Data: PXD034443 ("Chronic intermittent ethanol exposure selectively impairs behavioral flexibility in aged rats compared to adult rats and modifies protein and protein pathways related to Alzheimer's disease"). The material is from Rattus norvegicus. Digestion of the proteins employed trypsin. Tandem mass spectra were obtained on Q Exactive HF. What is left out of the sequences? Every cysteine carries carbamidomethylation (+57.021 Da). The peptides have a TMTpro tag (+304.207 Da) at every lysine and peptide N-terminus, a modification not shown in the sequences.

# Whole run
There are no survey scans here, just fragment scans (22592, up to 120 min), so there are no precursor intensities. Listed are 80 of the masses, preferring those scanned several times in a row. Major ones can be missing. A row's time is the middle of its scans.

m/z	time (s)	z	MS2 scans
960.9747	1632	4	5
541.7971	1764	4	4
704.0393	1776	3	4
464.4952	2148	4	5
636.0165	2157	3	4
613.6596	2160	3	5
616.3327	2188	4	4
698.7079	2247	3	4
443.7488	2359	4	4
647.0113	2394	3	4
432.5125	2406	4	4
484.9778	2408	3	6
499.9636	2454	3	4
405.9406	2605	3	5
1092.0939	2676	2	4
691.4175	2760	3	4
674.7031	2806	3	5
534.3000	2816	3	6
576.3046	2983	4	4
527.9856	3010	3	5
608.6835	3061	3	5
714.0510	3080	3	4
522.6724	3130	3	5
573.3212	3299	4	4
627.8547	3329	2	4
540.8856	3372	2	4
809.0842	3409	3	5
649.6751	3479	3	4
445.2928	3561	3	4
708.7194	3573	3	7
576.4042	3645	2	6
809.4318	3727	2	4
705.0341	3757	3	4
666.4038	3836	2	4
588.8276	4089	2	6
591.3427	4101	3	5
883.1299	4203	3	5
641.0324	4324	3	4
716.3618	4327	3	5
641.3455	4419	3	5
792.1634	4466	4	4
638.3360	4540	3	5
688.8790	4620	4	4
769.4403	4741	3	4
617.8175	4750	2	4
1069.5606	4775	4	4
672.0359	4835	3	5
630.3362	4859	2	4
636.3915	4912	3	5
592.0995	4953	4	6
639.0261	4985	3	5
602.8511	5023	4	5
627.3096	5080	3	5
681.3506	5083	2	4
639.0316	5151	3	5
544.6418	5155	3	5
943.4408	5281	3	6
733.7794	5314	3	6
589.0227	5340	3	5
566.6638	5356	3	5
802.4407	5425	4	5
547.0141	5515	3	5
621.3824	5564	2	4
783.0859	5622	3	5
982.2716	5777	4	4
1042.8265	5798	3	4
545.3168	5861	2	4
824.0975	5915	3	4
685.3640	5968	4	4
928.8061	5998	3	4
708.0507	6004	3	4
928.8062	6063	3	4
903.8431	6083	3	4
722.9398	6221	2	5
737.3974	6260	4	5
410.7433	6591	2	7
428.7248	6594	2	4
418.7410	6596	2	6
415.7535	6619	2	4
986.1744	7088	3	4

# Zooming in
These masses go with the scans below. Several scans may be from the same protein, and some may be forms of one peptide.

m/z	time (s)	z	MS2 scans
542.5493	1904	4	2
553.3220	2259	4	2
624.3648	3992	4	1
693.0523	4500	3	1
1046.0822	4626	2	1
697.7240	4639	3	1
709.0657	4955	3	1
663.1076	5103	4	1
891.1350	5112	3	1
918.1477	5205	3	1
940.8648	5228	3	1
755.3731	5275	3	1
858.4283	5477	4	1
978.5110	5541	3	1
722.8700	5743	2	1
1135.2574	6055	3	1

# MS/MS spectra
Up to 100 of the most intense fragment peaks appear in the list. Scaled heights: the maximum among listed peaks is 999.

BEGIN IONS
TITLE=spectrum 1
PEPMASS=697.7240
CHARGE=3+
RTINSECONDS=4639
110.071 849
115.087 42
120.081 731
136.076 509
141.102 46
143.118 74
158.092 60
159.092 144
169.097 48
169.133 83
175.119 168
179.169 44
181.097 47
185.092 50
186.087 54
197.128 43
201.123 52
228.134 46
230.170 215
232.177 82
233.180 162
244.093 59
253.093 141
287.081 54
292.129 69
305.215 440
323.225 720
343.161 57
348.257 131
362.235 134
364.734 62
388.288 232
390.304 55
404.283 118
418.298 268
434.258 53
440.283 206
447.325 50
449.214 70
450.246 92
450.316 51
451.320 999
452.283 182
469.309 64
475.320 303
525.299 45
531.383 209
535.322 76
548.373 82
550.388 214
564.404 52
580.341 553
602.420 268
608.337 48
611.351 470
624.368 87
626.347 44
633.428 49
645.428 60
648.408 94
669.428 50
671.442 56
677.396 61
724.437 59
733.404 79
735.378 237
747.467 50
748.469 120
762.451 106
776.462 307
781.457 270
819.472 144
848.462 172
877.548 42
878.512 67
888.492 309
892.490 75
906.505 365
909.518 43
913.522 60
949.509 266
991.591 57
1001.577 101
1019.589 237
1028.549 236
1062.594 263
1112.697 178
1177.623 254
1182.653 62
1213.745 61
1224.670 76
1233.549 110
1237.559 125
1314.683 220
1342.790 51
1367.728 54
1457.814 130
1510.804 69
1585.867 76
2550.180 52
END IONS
Proposed sequence: LIACGSLYQGICK
Probability: 0.99
Ion assignments:
- 136.076: immonium Y
- 305.215: whole tag
- 390.304: a1
- 418.298: b1
- 451.320: y1
- 531.383: b2
- 602.420: b3
- 611.351: y2
- 724.437: y3
- 762.451: b4
- 781.457: y4
- 819.472: b5
- 878.512: a6
- 888.492: b6-H2O
- 892.490: y5-NH3
- 906.505: b6
- 909.518: y5
- 991.591: a7
- 1001.577: b7-H2O
- 1019.589: b7
- 1182.653: b8
- 1367.728: b10

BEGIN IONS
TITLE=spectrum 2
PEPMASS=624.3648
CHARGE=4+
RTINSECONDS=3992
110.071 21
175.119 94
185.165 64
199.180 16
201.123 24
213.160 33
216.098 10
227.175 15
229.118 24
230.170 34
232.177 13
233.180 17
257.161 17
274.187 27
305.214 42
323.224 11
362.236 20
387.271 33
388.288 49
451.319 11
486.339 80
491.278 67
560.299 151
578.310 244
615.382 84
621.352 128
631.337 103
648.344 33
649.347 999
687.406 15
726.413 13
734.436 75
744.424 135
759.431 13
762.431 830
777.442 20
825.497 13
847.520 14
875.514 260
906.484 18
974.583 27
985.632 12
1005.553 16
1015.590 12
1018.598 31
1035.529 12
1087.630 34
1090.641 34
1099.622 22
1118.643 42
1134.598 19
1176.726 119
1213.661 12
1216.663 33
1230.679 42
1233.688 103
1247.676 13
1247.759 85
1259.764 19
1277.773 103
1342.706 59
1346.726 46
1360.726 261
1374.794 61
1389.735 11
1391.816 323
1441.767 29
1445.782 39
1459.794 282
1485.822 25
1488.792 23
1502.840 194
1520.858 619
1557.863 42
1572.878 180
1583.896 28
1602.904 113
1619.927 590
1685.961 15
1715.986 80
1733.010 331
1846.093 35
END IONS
Proposed sequence: GESAILVENTKEEVIVR
Probability: 0.99
Ion assignments:
- 175.119: y1
- 185.165: internal LV-CO
- 199.180: internal IL-CO
- 201.123: internal VE-CO
- 213.160: internal LV
- 216.098: internal NT
- 227.175: internal IL
- 229.118: internal VE
- 257.161: y2-NH3
- 274.187: y2
- 305.214: whole tag
- 362.236: b1
- 387.271: y3
- 486.339: y4
- 491.278: b2
- 560.299: b3-H2O
- 578.310: b3
- 615.382: y5
- 621.352: a4
- 631.337: b4-H2O
- 649.347: b4
- 687.406: y9-H2O 2+
- 726.413: y6-H2O
- 734.436: a5
- 744.424: y6
- 762.431: b5
- 777.442: internal ENTK
- 847.520: a6
- 875.514: b6
- 974.583: b7
- 1176.726: y7
- 1259.764: y8-H2O
- 1277.773: y8
- 1374.794: y9-NH3
- 1391.816: y9
- 1502.840: y10-H2O
- 1520.858: y10
- 1602.904: y11-NH3
- 1619.927: y11
- 1715.986: y12-NH3
- 1733.010: y12
- 1846.093: y13

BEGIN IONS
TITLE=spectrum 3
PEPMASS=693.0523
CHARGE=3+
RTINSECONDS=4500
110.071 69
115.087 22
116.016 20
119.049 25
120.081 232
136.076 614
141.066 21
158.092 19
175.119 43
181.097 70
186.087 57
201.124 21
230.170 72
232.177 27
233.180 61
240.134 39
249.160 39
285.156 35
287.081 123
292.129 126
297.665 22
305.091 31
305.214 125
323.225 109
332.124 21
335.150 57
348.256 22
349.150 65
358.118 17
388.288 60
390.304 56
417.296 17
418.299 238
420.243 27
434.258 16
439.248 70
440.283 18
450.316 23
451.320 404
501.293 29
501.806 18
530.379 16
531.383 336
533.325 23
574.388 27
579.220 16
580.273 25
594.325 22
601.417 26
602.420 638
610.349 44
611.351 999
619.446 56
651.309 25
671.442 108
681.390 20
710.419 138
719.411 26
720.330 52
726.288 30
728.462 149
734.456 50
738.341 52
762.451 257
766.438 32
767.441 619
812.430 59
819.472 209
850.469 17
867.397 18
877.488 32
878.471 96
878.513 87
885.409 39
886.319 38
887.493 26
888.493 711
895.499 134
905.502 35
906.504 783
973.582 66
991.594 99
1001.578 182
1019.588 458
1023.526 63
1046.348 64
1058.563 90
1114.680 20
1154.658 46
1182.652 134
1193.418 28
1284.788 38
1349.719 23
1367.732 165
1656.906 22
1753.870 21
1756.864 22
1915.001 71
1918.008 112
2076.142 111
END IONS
Proposed sequence: LLACGSLYQGVCK
Probability: 0.99
Ion assignments:
- 136.076: immonium Y
- 158.092: internal QG-CO
- 186.087: internal QG
- 201.124: internal SL
- 285.156: internal QGV
- 287.081: internal CGS-H2O
- 292.129: internal YQ
- 297.665: y2-NH3 2+
- 305.091: internal CGS
- 305.214: whole tag
- 349.150: internal YQG
- 390.304: a1
- 418.299: b1
- 451.320: y1
- 531.383: b2
- 594.325: y2-NH3
- 602.420: b3
- 611.351: y2
- 710.419: y3
- 734.456: a4
- 762.451: b4
- 767.441: y4
- 819.472: b5
- 878.471: y5-NH3
- 878.513: a6
- 888.493: b6-H2O
- 895.499: y5
- 906.504: b6
- 991.594: a7
- 1001.578: b7-H2O
- 1019.588: b7
- 1058.563: y6
- 1154.658: a8
- 1182.652: b8
- 1349.719: b10-H2O
- 1367.732: b10

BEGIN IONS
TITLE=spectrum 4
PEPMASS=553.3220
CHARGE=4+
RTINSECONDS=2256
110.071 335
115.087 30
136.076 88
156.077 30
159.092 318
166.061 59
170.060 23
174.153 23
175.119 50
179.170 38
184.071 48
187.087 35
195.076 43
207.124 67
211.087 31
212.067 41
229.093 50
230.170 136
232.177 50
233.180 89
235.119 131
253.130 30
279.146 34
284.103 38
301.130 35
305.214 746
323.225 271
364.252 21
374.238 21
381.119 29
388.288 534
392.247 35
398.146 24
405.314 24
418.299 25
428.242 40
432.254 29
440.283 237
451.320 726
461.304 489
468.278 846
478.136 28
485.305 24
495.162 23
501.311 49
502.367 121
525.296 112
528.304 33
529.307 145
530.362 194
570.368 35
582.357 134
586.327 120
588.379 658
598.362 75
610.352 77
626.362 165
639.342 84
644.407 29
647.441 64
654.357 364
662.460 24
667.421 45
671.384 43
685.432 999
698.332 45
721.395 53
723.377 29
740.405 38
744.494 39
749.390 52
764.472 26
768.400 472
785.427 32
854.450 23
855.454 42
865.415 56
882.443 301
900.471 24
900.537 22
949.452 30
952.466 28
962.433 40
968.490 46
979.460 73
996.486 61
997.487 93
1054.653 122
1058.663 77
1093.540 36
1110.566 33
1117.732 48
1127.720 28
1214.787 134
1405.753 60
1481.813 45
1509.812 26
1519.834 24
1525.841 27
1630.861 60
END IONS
Proposed sequence: YWNNNPKPHK
Probability: 0.99
Ion assignments:
- 110.071: immonium H
- 136.076: immonium Y
- 159.092: immonium W
- 207.124: internal PH-CO
- 229.093: internal NN
- 235.119: internal PH
- 301.130: internal WN
- 305.214: whole tag
- 440.283: a1
- 451.320: y1
- 468.278: b1
- 502.367: internal PK-CO
- 530.362: internal PK
- 570.368: y2-H2O
- 588.379: y2
- 626.362: a2
- 644.407: internal NPK
- 654.357: b2
- 667.421: y3-H2O
- 685.432: y3
- 740.405: a3
- 764.472: internal PKPH
- 768.400: b3
- 854.450: a4
- 865.415: b4-NH3
- 882.443: b4
- 968.490: a5
- 979.460: b5-NH3
- 996.486: b5
- 1093.540: b6
- 1117.732: y4
- 1214.787: y5
- 1525.841: b7

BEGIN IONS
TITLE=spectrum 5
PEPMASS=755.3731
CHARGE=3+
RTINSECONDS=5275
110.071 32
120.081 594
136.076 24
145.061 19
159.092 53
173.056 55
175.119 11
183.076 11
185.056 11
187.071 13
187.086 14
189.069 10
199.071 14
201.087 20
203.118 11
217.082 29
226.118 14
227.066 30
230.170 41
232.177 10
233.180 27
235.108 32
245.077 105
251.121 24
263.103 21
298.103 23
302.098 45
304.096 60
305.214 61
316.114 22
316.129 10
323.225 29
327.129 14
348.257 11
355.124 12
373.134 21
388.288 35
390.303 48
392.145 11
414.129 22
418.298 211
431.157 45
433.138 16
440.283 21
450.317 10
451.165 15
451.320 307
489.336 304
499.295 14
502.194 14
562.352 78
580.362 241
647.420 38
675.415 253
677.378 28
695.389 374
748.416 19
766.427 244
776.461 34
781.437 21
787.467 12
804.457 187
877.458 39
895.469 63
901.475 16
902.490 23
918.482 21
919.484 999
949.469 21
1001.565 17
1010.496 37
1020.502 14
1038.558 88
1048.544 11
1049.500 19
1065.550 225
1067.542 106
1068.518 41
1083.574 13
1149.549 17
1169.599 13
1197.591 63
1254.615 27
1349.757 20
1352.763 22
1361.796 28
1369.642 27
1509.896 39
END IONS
Proposed sequence: IAWEDFMGDEADEK
Probability: 0.99
Ion assignments:
- 120.081: immonium F
- 145.061: internal GD-CO
- 159.092: immonium W
- 173.056: internal GD
- 183.076: internal EA-H2O
- 187.071: internal AD
- 189.069: internal MG
- 201.087: internal EA
- 217.082: internal ED-CO
- 227.066: internal ED-H2O
- 235.108: internal DF-CO
- 245.077: internal ED
- 263.103: internal DF
- 298.103: internal DEA-H2O
- 302.098: internal GDE
- 304.096: internal MGD
- 305.214: whole tag
- 316.114: internal DEA
- 316.129: internal WE
- 373.134: internal GDEA
- 390.303: a1
- 392.145: internal EDF
- 418.298: b1
- 431.157: internal WED
- 433.138: internal MGDE
- 451.165: internal DFMG
- 451.320: y1
- 489.336: b2
- 502.194: internal AWED
- 562.352: y2-H2O
- 580.362: y2
- 647.420: a3
- 675.415: b3
- 677.378: y3-H2O
- 695.389: y3
- 748.416: y4-H2O
- 766.427: y4
- 776.461: a4
- 804.457: b4
- 877.458: y5-H2O
- 895.469: y5
- 901.475: b5-H2O
- 919.484: b5
- 1010.496: y6
- 1048.544: b6-H2O
- 1049.500: y7-H2O
- 1169.599: a7
- 1197.591: b7
- 1254.615: b8
- 1369.642: b9

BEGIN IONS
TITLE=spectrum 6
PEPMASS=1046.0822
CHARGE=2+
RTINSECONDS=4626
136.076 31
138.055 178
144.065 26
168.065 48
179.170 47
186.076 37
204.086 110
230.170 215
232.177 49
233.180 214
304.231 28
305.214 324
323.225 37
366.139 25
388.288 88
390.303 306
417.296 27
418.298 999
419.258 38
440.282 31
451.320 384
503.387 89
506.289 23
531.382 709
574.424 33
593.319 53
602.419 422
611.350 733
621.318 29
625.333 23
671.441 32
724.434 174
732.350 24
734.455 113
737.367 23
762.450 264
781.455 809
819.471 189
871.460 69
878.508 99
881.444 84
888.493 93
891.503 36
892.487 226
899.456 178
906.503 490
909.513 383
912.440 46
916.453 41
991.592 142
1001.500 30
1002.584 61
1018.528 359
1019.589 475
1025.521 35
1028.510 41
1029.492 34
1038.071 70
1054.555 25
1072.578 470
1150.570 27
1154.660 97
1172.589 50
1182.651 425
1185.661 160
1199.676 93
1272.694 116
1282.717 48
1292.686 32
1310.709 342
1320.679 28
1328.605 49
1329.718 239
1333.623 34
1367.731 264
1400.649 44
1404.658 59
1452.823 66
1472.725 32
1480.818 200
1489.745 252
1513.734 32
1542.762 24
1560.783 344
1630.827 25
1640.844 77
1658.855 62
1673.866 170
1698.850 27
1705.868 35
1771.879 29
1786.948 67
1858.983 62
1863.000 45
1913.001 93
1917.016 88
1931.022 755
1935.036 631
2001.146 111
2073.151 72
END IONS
Same neutral mass as scan 1, at another charge and at about the same time. Recurring here: that scan's b7, b8, b10, y1, y2, y3, y4 and y5.
Proposed sequence: LIACGSLYQGICK
Probability: 0.99
Ion assignments:
- 136.076: immonium Y
- 305.214: whole tag
- 390.303: a1
- 418.298: b1
- 451.320: y1
- 503.387: a2
- 531.382: b2
- 574.424: a3
- 602.419: b3
- 611.350: y2
- 724.434: y3
- 734.455: a4
- 762.450: b4
- 781.455: y4
- 819.471: b5
- 878.508: a6
- 888.493: b6-H2O
- 892.487: y5-NH3
- 906.503: b6
- 909.513: y5
- 991.592: a7
- 1019.589: b7
- 1072.578: y6
- 1154.660: a8
- 1182.651: b8
- 1185.661: y7
- 1272.694: y8
- 1282.717: a9
- 1310.709: b9
- 1329.718: y9
- 1367.731: b10
- 1452.823: a11
- 1472.725: y10-NH3
- 1480.818: b11
- 1489.745: y10
- 1542.762: y11-H2O
- 1560.783: y11
- 1640.844: b12
- 1673.866: y12

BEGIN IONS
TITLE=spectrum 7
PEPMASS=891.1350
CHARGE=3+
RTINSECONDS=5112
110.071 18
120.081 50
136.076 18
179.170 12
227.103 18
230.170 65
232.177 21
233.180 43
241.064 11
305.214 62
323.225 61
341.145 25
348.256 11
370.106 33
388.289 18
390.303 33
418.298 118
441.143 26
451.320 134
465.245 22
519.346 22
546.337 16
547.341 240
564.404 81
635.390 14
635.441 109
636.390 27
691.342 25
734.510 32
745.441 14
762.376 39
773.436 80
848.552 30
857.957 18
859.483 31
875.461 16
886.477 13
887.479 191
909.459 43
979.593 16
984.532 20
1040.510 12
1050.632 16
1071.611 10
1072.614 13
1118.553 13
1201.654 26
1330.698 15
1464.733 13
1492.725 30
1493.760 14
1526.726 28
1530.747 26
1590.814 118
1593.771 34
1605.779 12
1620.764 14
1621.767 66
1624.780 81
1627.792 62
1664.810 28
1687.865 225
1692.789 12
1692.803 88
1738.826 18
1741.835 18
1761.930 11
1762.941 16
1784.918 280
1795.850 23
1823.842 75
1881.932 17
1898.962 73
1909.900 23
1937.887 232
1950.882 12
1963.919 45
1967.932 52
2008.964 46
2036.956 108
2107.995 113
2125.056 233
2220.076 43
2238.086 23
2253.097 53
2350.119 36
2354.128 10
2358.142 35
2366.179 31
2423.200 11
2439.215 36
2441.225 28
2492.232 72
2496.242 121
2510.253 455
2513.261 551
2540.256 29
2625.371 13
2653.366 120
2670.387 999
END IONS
Proposed sequence: LEPENPPPYEEAMNVALK with a sodium ion in place of a proton (+21.982 Da) (unlocalised)
Probability: 0.90
Ion assignments:
- 136.076: immonium Y
- 227.103: internal EP
- 305.214: whole tag
- 341.145: internal PEN
- 390.303: a1
- 418.298: b1
- 451.320: y1
- 519.346: a2
- 547.341: b2
- 564.404: y2
- 635.441: y3
- 734.510: y4
- 745.441: a4
- 773.436: b4
- 848.552: y5
- 859.483: a5
- 887.479: b5
- 979.593: y6
- 984.532: b6
- 1050.632: y7
- 1118.553: y17-H2O 2+
- 1330.698: y9
- 1464.733: a10
- 1492.725: b10
- 1493.760: y10
- 1590.814: y11
- 1593.771: a11
- 1621.767: b11
- 1664.810: a12
- 1687.865: y12
- 1692.803: b12
- 1784.918: y13
- 1795.850: a13
- 1823.842: b13
- 1881.932: y14-NH3
- 1898.962: y14
- 1909.900: a14
- 1937.887: b14
- 2008.964: a15
- 2036.956: b15
- 2107.995: b16
- 2125.056: y16

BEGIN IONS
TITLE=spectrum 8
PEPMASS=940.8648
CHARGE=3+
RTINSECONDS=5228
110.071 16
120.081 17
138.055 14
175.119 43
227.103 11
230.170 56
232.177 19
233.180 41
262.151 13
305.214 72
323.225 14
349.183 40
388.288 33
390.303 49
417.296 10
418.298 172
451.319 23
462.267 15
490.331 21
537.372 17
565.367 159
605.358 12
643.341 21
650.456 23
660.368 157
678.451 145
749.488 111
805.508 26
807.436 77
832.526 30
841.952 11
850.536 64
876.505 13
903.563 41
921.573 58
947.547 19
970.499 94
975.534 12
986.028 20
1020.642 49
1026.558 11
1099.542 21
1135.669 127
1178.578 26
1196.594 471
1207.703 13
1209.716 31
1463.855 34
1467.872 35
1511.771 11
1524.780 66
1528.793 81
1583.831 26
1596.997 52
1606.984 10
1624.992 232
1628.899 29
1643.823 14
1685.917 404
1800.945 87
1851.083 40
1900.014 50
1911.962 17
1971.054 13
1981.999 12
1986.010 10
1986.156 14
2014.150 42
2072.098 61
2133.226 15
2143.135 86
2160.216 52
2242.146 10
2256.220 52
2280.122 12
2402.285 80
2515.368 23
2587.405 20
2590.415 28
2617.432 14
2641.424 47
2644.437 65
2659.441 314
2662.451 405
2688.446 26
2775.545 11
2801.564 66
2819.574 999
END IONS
Proposed sequence: LFIATAVDGKPEYFPTISSR
Probability: 0.99
Ion assignments:
- 120.081: immonium F
- 175.119: y1
- 227.103: internal PE
- 262.151: y2
- 305.214: whole tag
- 349.183: y3
- 390.303: a1
- 418.298: b1
- 462.267: y4
- 490.331: internal GK
- 537.372: a2
- 565.367: b2
- 605.358: internal DGK
- 643.341: y6-NH3
- 650.456: a3
- 660.368: y6
- 678.451: b3
- 749.488: b4
- 807.436: y7
- 832.526: b5-H2O
- 850.536: b5
- 903.563: b6-H2O
- 921.573: b6
- 970.499: y8
- 986.028: y15 2+
- 1020.642: b7
- 1099.542: y9
- 1135.669: b8
- 1178.578: y10-H2O
- 1196.594: y10
- 1596.997: a10
- 1606.984: b10-H2O
- 1624.992: b10
- 1628.899: y11
- 1685.917: y12
- 1800.945: y13
- 1851.083: b12
- 1900.014: y14
- 1971.054: y15
- 1986.156: a13
- 2014.150: b13
- 2072.098: y16
- 2143.135: y17
- 2256.220: y18

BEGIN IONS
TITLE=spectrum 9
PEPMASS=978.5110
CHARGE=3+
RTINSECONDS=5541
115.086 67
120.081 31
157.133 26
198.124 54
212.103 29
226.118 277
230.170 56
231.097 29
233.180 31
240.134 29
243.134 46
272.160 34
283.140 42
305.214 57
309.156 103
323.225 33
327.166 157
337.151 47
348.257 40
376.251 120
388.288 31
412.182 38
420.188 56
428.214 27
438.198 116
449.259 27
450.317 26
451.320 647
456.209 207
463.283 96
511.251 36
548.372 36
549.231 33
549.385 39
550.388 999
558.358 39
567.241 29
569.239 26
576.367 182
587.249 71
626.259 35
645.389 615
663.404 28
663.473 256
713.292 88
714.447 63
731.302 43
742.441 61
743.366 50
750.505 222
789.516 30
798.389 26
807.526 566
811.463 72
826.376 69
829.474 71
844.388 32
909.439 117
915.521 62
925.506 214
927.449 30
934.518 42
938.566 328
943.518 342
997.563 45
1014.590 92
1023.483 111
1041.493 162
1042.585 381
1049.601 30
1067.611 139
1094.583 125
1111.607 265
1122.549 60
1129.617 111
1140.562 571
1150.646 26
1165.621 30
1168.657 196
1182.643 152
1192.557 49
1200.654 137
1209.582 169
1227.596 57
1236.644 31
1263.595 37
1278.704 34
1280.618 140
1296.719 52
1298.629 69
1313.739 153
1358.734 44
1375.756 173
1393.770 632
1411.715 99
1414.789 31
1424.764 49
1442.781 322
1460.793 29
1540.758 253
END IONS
Proposed sequence: ASIS(ph)PSNVSALEPQTEMGSIVK
Probability: 0.99
Ion assignments:
- 198.124: internal PQ-CO
- 226.118: internal PQ
- 231.097: internal TE
- 243.134: internal LE
- 272.160: internal SAL
- 305.214: whole tag
- 309.156: internal PQT-H2O
- 327.166: internal PQT
- 348.257: a1
- 376.251: b1
- 451.320: y1
- 456.209: internal EPQT
- 463.283: b2
- 548.372: a3
- 550.388: y2
- 558.358: b3-H2O
- 576.367: b3
- 587.249: internal PQTEM
- 645.389: b4-H3PO4
- 663.473: y3
- 742.441: b5-H3PO4
- 743.366: b4
- 750.505: y4
- 789.516: y5-H2O
- 807.526: y5
- 829.474: b6-H3PO4
- 909.439: b6-H2O
- 927.449: b6
- 938.566: y6
- 943.518: b7-H3PO4
- 1023.483: b7-H2O
- 1041.493: b7
- 1042.585: b8-H3PO4
- 1049.601: y7-H2O
- 1067.611: y7
- 1122.549: b8-H2O
- 1129.617: b9-H3PO4
- 1140.562: b8
- 1150.646: y8-H2O
- 1168.657: y8
- 1200.654: b10-H3PO4
- 1209.582: b9-H2O
- 1227.596: b9
- 1278.704: y9-H2O
- 1280.618: b10-H2O
- 1296.719: y9
- 1298.629: b10
- 1313.739: b11-H3PO4
- 1375.756: y10-H2O
- 1393.770: y10
- 1411.715: b11
- 1442.781: b12-H3PO4
- 1540.758: b12

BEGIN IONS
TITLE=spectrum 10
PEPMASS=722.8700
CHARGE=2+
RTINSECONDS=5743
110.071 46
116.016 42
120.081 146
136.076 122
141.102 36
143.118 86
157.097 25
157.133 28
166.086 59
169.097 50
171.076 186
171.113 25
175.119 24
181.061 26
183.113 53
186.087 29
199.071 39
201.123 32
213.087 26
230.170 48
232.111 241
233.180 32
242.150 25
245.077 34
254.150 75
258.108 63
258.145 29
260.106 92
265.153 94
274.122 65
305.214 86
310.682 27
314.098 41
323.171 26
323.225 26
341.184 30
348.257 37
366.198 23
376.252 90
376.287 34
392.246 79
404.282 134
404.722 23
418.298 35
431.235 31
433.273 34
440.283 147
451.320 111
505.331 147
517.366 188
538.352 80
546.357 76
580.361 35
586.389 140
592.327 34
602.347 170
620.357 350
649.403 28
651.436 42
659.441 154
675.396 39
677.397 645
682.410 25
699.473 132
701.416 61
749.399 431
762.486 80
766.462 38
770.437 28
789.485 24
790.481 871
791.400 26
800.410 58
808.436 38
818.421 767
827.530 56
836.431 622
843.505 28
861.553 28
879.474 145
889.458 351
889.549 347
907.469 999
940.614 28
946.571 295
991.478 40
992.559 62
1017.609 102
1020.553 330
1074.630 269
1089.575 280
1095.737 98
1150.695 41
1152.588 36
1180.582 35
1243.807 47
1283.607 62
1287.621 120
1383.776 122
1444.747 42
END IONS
Proposed sequence: SLDESALCVF
Probability: 0.99
Ion assignments:
- 120.081: immonium F
- 166.086: y1
- 265.153: y2
- 305.214: whole tag
- 392.246: b1
- 505.331: b2
- 602.347: b3-H2O
- 620.357: b3
- 749.399: b4
- 808.436: a5
- 818.421: b5-H2O
- 836.431: b5
- 879.474: a6
- 889.458: b6-H2O
- 907.469: b6
- 992.559: a7
- 1020.553: b7
- 1152.588: a8
- 1180.582: b8

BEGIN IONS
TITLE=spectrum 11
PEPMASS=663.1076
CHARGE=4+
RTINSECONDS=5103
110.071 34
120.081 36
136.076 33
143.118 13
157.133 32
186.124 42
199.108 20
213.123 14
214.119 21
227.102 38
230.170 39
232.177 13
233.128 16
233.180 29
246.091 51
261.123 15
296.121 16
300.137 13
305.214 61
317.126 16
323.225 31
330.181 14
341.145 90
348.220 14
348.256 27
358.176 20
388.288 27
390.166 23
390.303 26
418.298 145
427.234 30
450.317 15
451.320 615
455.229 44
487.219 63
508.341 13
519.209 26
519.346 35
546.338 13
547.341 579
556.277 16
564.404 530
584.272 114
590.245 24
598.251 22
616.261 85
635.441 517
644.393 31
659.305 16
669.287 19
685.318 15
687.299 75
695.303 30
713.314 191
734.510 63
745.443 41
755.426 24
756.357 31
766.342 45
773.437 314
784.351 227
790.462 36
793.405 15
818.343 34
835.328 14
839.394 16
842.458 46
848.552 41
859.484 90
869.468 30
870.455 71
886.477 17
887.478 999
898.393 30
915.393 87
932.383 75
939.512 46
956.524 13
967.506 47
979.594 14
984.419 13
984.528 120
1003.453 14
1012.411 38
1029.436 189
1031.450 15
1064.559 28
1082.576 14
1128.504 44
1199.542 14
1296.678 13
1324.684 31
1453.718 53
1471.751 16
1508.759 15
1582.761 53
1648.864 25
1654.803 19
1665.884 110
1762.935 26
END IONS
Compared with scan 7, this peptide measures about 21.98 Da lighter. The peaks in common include scan 7's b5, b6, y1, y2, y3, y4, y5 and y6. Shifted by that mass: scan 7's y12 to 1665.884, y13 to 1762.935.
Proposed sequence: LEPENPPPYEEAMNVALK
Probability: 0.99
Ion assignments:
- 136.076: immonium Y
- 186.124: internal NV-CO
- 199.108: internal EP-CO
- 214.119: internal NV
- 227.102: internal EP
- 233.128: internal PY-CO
- 246.091: internal MN
- 261.123: internal PY
- 305.214: whole tag
- 317.126: internal AMN
- 341.145: internal PEN
- 358.176: internal PPY
- 390.166: internal PYE
- 390.303: a1
- 418.298: b1
- 451.320: y1
- 455.229: internal PPPY
- 487.219: internal PPYE
- 519.209: internal PYEE
- 519.346: a2
- 547.341: b2
- 564.404: y2
- 584.272: internal PPPYE
- 590.245: internal PYEEA
- 616.261: internal PPYEE
- 635.441: y3
- 644.393: b3
- 687.299: internal PPYEEA
- 713.314: internal PPPYEE
- 734.510: y4
- 745.443: a4
- 755.426: b4-H2O
- 773.437: b4
- 848.552: y5
- 859.484: a5
- 869.468: b5-H2O
- 870.455: b5-NH3
- 887.478: b5
- 967.506: b6-NH3
- 979.594: y6
- 984.528: b6
- 1064.559: b7-NH3
- 1324.684: b9-NH3
- 1453.718: b10-NH3
- 1582.761: b11-NH3
- 1648.864: y12-NH3
- 1665.884: y12
- 1762.935: y13

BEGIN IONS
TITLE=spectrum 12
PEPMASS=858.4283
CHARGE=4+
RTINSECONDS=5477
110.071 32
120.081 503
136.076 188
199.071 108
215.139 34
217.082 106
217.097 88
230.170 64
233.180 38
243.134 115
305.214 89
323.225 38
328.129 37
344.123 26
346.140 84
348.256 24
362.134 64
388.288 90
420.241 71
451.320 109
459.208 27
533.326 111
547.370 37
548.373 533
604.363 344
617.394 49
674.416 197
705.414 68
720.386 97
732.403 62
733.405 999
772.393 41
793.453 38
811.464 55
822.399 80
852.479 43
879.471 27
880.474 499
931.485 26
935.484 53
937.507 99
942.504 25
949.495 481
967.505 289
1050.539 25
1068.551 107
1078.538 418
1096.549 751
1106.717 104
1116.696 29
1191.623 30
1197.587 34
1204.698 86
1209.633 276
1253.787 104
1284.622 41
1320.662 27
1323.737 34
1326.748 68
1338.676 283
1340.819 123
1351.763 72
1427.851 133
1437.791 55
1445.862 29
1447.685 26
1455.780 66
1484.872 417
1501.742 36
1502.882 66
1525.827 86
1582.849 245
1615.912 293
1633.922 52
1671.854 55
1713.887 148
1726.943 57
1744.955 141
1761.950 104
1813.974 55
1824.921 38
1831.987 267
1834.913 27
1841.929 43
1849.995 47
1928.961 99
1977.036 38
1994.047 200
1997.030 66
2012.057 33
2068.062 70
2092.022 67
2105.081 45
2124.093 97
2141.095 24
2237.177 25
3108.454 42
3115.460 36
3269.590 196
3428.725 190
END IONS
Proposed sequence: no confident match

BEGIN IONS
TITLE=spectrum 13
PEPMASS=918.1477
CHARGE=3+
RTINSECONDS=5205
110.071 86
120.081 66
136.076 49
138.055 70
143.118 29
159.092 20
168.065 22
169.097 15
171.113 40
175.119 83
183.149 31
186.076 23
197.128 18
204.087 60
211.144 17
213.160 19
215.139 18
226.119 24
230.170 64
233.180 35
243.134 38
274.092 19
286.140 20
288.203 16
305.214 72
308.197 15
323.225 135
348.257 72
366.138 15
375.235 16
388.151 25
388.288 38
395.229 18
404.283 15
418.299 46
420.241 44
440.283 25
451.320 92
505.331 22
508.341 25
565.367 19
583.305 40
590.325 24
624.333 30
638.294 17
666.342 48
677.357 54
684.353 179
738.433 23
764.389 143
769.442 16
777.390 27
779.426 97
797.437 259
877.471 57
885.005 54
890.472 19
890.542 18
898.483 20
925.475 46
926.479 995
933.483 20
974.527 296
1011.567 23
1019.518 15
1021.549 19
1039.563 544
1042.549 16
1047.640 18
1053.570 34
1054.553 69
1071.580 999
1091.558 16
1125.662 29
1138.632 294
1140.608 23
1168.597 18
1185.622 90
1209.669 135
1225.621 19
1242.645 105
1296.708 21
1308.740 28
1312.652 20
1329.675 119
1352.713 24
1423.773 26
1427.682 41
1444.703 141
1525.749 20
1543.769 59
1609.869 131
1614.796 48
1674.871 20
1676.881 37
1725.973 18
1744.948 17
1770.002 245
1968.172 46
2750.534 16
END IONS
Proposed sequence: DYTIEIVAVDSGNPPLSSTNSLR
Probability: 0.99
Ion assignments:
- 136.076: immonium Y
- 143.118: internal VA-CO
- 171.113: internal VA
- 175.119: y1
- 183.149: internal PL-CO
- 197.128: internal TI-H2O
- 211.144: internal PL
- 213.160: internal IV
- 215.139: internal TI
- 243.134: internal IE
- 286.140: internal AVD
- 288.203: y2
- 305.214: whole tag
- 308.197: internal PPL
- 375.235: y3
- 395.229: internal PPLS
- 420.241: b1
- 583.305: b2
- 590.325: y5
- 666.342: b3-H2O
- 677.357: y6
- 684.353: b3
- 764.389: y7
- 769.442: a4
- 779.426: b4-H2O
- 797.437: b4
- 877.471: y8
- 898.483: a5
- 926.479: b5
- 974.527: y9
- 1011.567: a6
- 1021.549: b6-H2O
- 1039.563: b6
- 1053.570: y10-H2O
- 1054.553: y10-NH3
- 1071.580: y10
- 1138.632: b7
- 1168.597: y11-NH3
- 1185.622: y11
- 1209.669: b8
- 1225.621: y12-NH3
- 1242.645: y12
- 1308.740: b9
- 1312.652: y13-NH3
- 1329.675: y13
- 1423.773: b10
- 1427.682: y14-NH3
- 1444.703: y14
- 1525.749: y15-H2O
- 1543.769: y15
- 1614.796: y16

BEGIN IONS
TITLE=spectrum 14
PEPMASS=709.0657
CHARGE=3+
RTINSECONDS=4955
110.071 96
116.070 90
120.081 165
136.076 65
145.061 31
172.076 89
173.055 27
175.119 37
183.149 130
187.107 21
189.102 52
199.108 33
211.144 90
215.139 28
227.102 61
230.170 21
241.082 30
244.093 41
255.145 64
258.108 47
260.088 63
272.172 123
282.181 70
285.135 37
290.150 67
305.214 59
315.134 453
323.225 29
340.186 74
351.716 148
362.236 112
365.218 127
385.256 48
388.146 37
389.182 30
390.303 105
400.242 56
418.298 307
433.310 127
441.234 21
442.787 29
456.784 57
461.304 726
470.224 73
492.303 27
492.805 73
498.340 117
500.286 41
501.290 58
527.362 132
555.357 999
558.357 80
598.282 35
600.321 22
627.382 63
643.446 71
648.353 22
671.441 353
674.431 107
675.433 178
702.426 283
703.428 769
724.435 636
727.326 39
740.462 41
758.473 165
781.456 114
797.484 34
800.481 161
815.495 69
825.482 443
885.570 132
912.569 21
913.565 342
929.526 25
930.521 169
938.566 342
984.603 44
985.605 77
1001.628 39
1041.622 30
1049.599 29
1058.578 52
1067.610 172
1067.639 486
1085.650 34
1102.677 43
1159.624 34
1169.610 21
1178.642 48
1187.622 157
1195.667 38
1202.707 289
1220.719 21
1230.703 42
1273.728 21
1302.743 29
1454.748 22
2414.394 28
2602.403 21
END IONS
Proposed sequence: GVPLSGDQEITPELLPR
Probability: 0.99
Ion assignments:
- 175.119: y1
- 255.145: y2-NH3
- 260.088: internal SGD
- 272.172: y2
- 305.214: whole tag
- 340.186: internal PEL
- 362.236: b1
- 385.256: y3
- 388.146: internal SGDQ
- 433.310: a2
- 441.234: internal EITP
- 461.304: b2
- 470.224: internal PLSGD
- 498.340: y4
- 558.357: b3
- 598.282: internal PLSGDQ
- 627.382: y5
- 643.446: a4
- 671.441: b4
- 724.435: y6
- 740.462: b5-H2O
- 758.473: b5
- 797.484: b6-H2O
- 815.495: b6
- 825.482: y7
- 930.521: b7
- 938.566: y8
- 1049.599: y9-H2O
- 1058.578: b8
- 1067.610: y9
- 1159.624: a9
- 1169.610: b9-H2O
- 1178.642: y10-NH3
- 1187.622: b9
- 1195.667: y10
- 1454.748: y13

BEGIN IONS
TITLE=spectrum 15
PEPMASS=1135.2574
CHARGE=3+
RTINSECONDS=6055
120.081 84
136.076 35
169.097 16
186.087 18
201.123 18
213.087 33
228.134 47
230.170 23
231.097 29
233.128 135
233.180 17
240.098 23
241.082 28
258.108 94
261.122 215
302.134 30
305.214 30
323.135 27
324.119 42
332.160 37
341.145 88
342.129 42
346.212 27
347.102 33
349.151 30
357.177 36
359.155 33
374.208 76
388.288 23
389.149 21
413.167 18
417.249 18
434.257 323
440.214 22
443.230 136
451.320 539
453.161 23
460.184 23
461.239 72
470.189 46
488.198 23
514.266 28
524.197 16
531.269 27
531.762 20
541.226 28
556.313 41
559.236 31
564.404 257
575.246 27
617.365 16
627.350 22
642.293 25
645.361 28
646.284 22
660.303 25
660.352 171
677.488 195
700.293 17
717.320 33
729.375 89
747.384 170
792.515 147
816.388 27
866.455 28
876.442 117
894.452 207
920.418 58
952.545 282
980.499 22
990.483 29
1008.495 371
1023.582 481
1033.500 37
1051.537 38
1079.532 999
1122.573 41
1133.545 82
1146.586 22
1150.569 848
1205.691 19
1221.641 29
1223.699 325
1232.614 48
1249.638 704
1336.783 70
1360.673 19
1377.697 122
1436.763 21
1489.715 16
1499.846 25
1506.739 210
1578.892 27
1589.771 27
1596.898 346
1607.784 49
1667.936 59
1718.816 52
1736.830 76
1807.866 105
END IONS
Proposed sequence: EPESFNAAVQETEAPYISIACDLIK
Probability: 0.99
Ion assignments:
- 120.081: immonium F
- 136.076: immonium Y
- 169.097: internal AP
- 186.087: internal NA
- 201.123: internal IS
- 213.087: internal ET-H2O
- 228.134: internal VQ
- 231.097: internal ET
- 233.128: internal PY-CO
- 240.098: internal QE-H2O
- 258.108: internal QE
- 261.122: internal PY
- 302.134: internal TEA
- 305.214: whole tag
- 332.160: internal APY
- 341.145: internal QET-H2O
- 347.102: internal ACD
- 349.151: internal SFN
- 357.177: internal VQE
- 359.155: internal QET
- 374.208: internal PYI
- 389.149: internal CDL
- 434.257: b1
- 451.320: y1
- 460.184: internal IACD
- 461.239: internal PYIS
- 488.198: internal QETE
- 564.404: y2
- 575.246: internal PESFN
- 645.361: internal PYISIA
- 646.284: internal PESFNA
- 660.352: b3
- 677.488: y3
- 729.375: b4-H2O
- 747.384: b4
- 792.515: y4
- 866.455: a5
- 876.442: b5-H2O
- 894.452: b5
- 952.545: y5
- 980.499: a6
- 990.483: b6-H2O
- 1008.495: b6
- 1023.582: y6
- 1051.537: a7
- 1079.532: b7
- 1122.573: a8
- 1133.545: b8-NH3
- 1150.569: b8
- 1205.691: y8-H2O
- 1221.641: a9
- 1223.699: y8
- 1232.614: b9-NH3
- 1249.638: b9
- 1336.783: y9
- 1360.673: b10-NH3
- 1377.697: b10
- 1489.715: b11-NH3
- 1499.846: y10
- 1506.739: b11
- 1578.892: y11-H2O
- 1589.771: b12-H2O
- 1596.898: y11
- 1607.784: b12
- 1667.936: y12
- 1718.816: b13-H2O
- 1736.830: b13
- 1807.866: b14

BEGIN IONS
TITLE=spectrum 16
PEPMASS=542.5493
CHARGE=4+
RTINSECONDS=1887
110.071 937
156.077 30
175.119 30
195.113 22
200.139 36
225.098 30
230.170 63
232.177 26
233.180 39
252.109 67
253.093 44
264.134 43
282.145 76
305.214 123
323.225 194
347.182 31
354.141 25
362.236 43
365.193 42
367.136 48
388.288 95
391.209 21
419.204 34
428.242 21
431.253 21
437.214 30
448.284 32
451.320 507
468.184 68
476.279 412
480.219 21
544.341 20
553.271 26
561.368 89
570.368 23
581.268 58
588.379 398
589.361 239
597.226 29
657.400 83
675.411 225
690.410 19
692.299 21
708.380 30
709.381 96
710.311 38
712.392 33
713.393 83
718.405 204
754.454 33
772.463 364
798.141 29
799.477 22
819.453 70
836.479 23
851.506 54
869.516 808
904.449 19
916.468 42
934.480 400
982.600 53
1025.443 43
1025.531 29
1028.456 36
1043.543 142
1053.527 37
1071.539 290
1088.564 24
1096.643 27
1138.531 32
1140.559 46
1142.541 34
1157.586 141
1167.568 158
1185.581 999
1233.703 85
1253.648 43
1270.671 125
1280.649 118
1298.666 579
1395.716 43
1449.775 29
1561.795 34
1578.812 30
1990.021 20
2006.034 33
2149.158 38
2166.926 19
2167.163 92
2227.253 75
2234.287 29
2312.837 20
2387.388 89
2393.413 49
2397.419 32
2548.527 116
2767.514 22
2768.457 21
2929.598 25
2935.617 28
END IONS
Proposed sequence: GNIETNHDLPPSHK
Probability: 0.99
Ion assignments:
- 110.071: immonium H
- 195.113: internal PP
- 225.098: internal SH
- 252.109: internal NH
- 253.093: internal HD
- 264.134: internal PPS-H2O
- 282.145: internal PPS
- 305.214: whole tag
- 362.236: b1
- 367.136: internal NHD
- 419.204: internal PPSH
- 448.284: a2
- 451.320: y1
- 468.184: internal TNHD
- 476.279: b2
- 480.219: internal NHDL
- 561.368: a3
- 570.368: y2-H2O
- 588.379: y2
- 589.361: b3
- 657.400: y3-H2O
- 675.411: y3
- 690.410: a4
- 718.405: b4
- 754.454: y4-H2O
- 772.463: y4
- 819.453: b5
- 851.506: y5-H2O
- 869.516: y5
- 916.468: b6-NH3
- 982.600: y6
- 1053.527: b7-NH3
- 1157.586: a8
- 1167.568: b8-H2O
- 1185.581: b8
- 1270.671: a9
- 1280.649: b9-H2O
- 1298.666: b9
- 1395.716: b10
- 1449.775: y10
- 1561.795: b12-H2O
- 1578.812: y11
- 2167.163: precursor

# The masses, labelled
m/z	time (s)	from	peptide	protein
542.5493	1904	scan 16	GNIETNHDLPPSHK	Idh3g
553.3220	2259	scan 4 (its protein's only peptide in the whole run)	YWNNNPKPHK	Igsf11 (rests on one peptide)
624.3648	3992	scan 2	GESAILVENTKEEVIVR	Rtn4
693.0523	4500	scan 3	LLACGSLYQGVCK	a variant or close relative of Plxna4
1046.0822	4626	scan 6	LIACGSLYQGICK	Plxna4
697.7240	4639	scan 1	LIACGSLYQGICK	Plxna4
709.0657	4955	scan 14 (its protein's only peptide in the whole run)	GVPLSGDQEITPELLPR	Sphk2 (rests on one peptide)
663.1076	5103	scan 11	LEPENPPPYEEAMNVALK	Rtn4
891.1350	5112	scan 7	LEPENPPPYEEAMNVALK + a sodium ion in place of a proton (+21.982 Da) (site open)	Rtn4
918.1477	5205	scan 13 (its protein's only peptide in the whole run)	DYTIEIVAVDSGNPPLSSTNSLR	Pcdh1 (rests on one peptide)
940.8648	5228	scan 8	LFIATAVDGKPEYFPTISSR	Plxna4
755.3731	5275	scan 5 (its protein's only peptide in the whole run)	IAWEDFMGDEADEK	Cldnd1 (rests on one peptide)
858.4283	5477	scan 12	unknown	-
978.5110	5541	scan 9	ASIS(ph)PSNVSALEPQTEMGSIVK	Rtn4
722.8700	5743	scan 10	SLDESALCVF	Plxna4
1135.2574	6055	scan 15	EPESFNAAVQETEAPYISIACDLIK	Rtn4

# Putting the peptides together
- Scans 1, 3, 6, 8 and 10: 4 peptides of Plexin-A4 (Plxna4, D3ZES7) or of its close relatives.
- Scans 2, 7, 9, 11 and 15: 4 peptides of Reticulon-4 (Rtn4, Q9JK11). These scans cover residues 298-314, 629-646, 656-680 and 919-940 of its 1163 residues.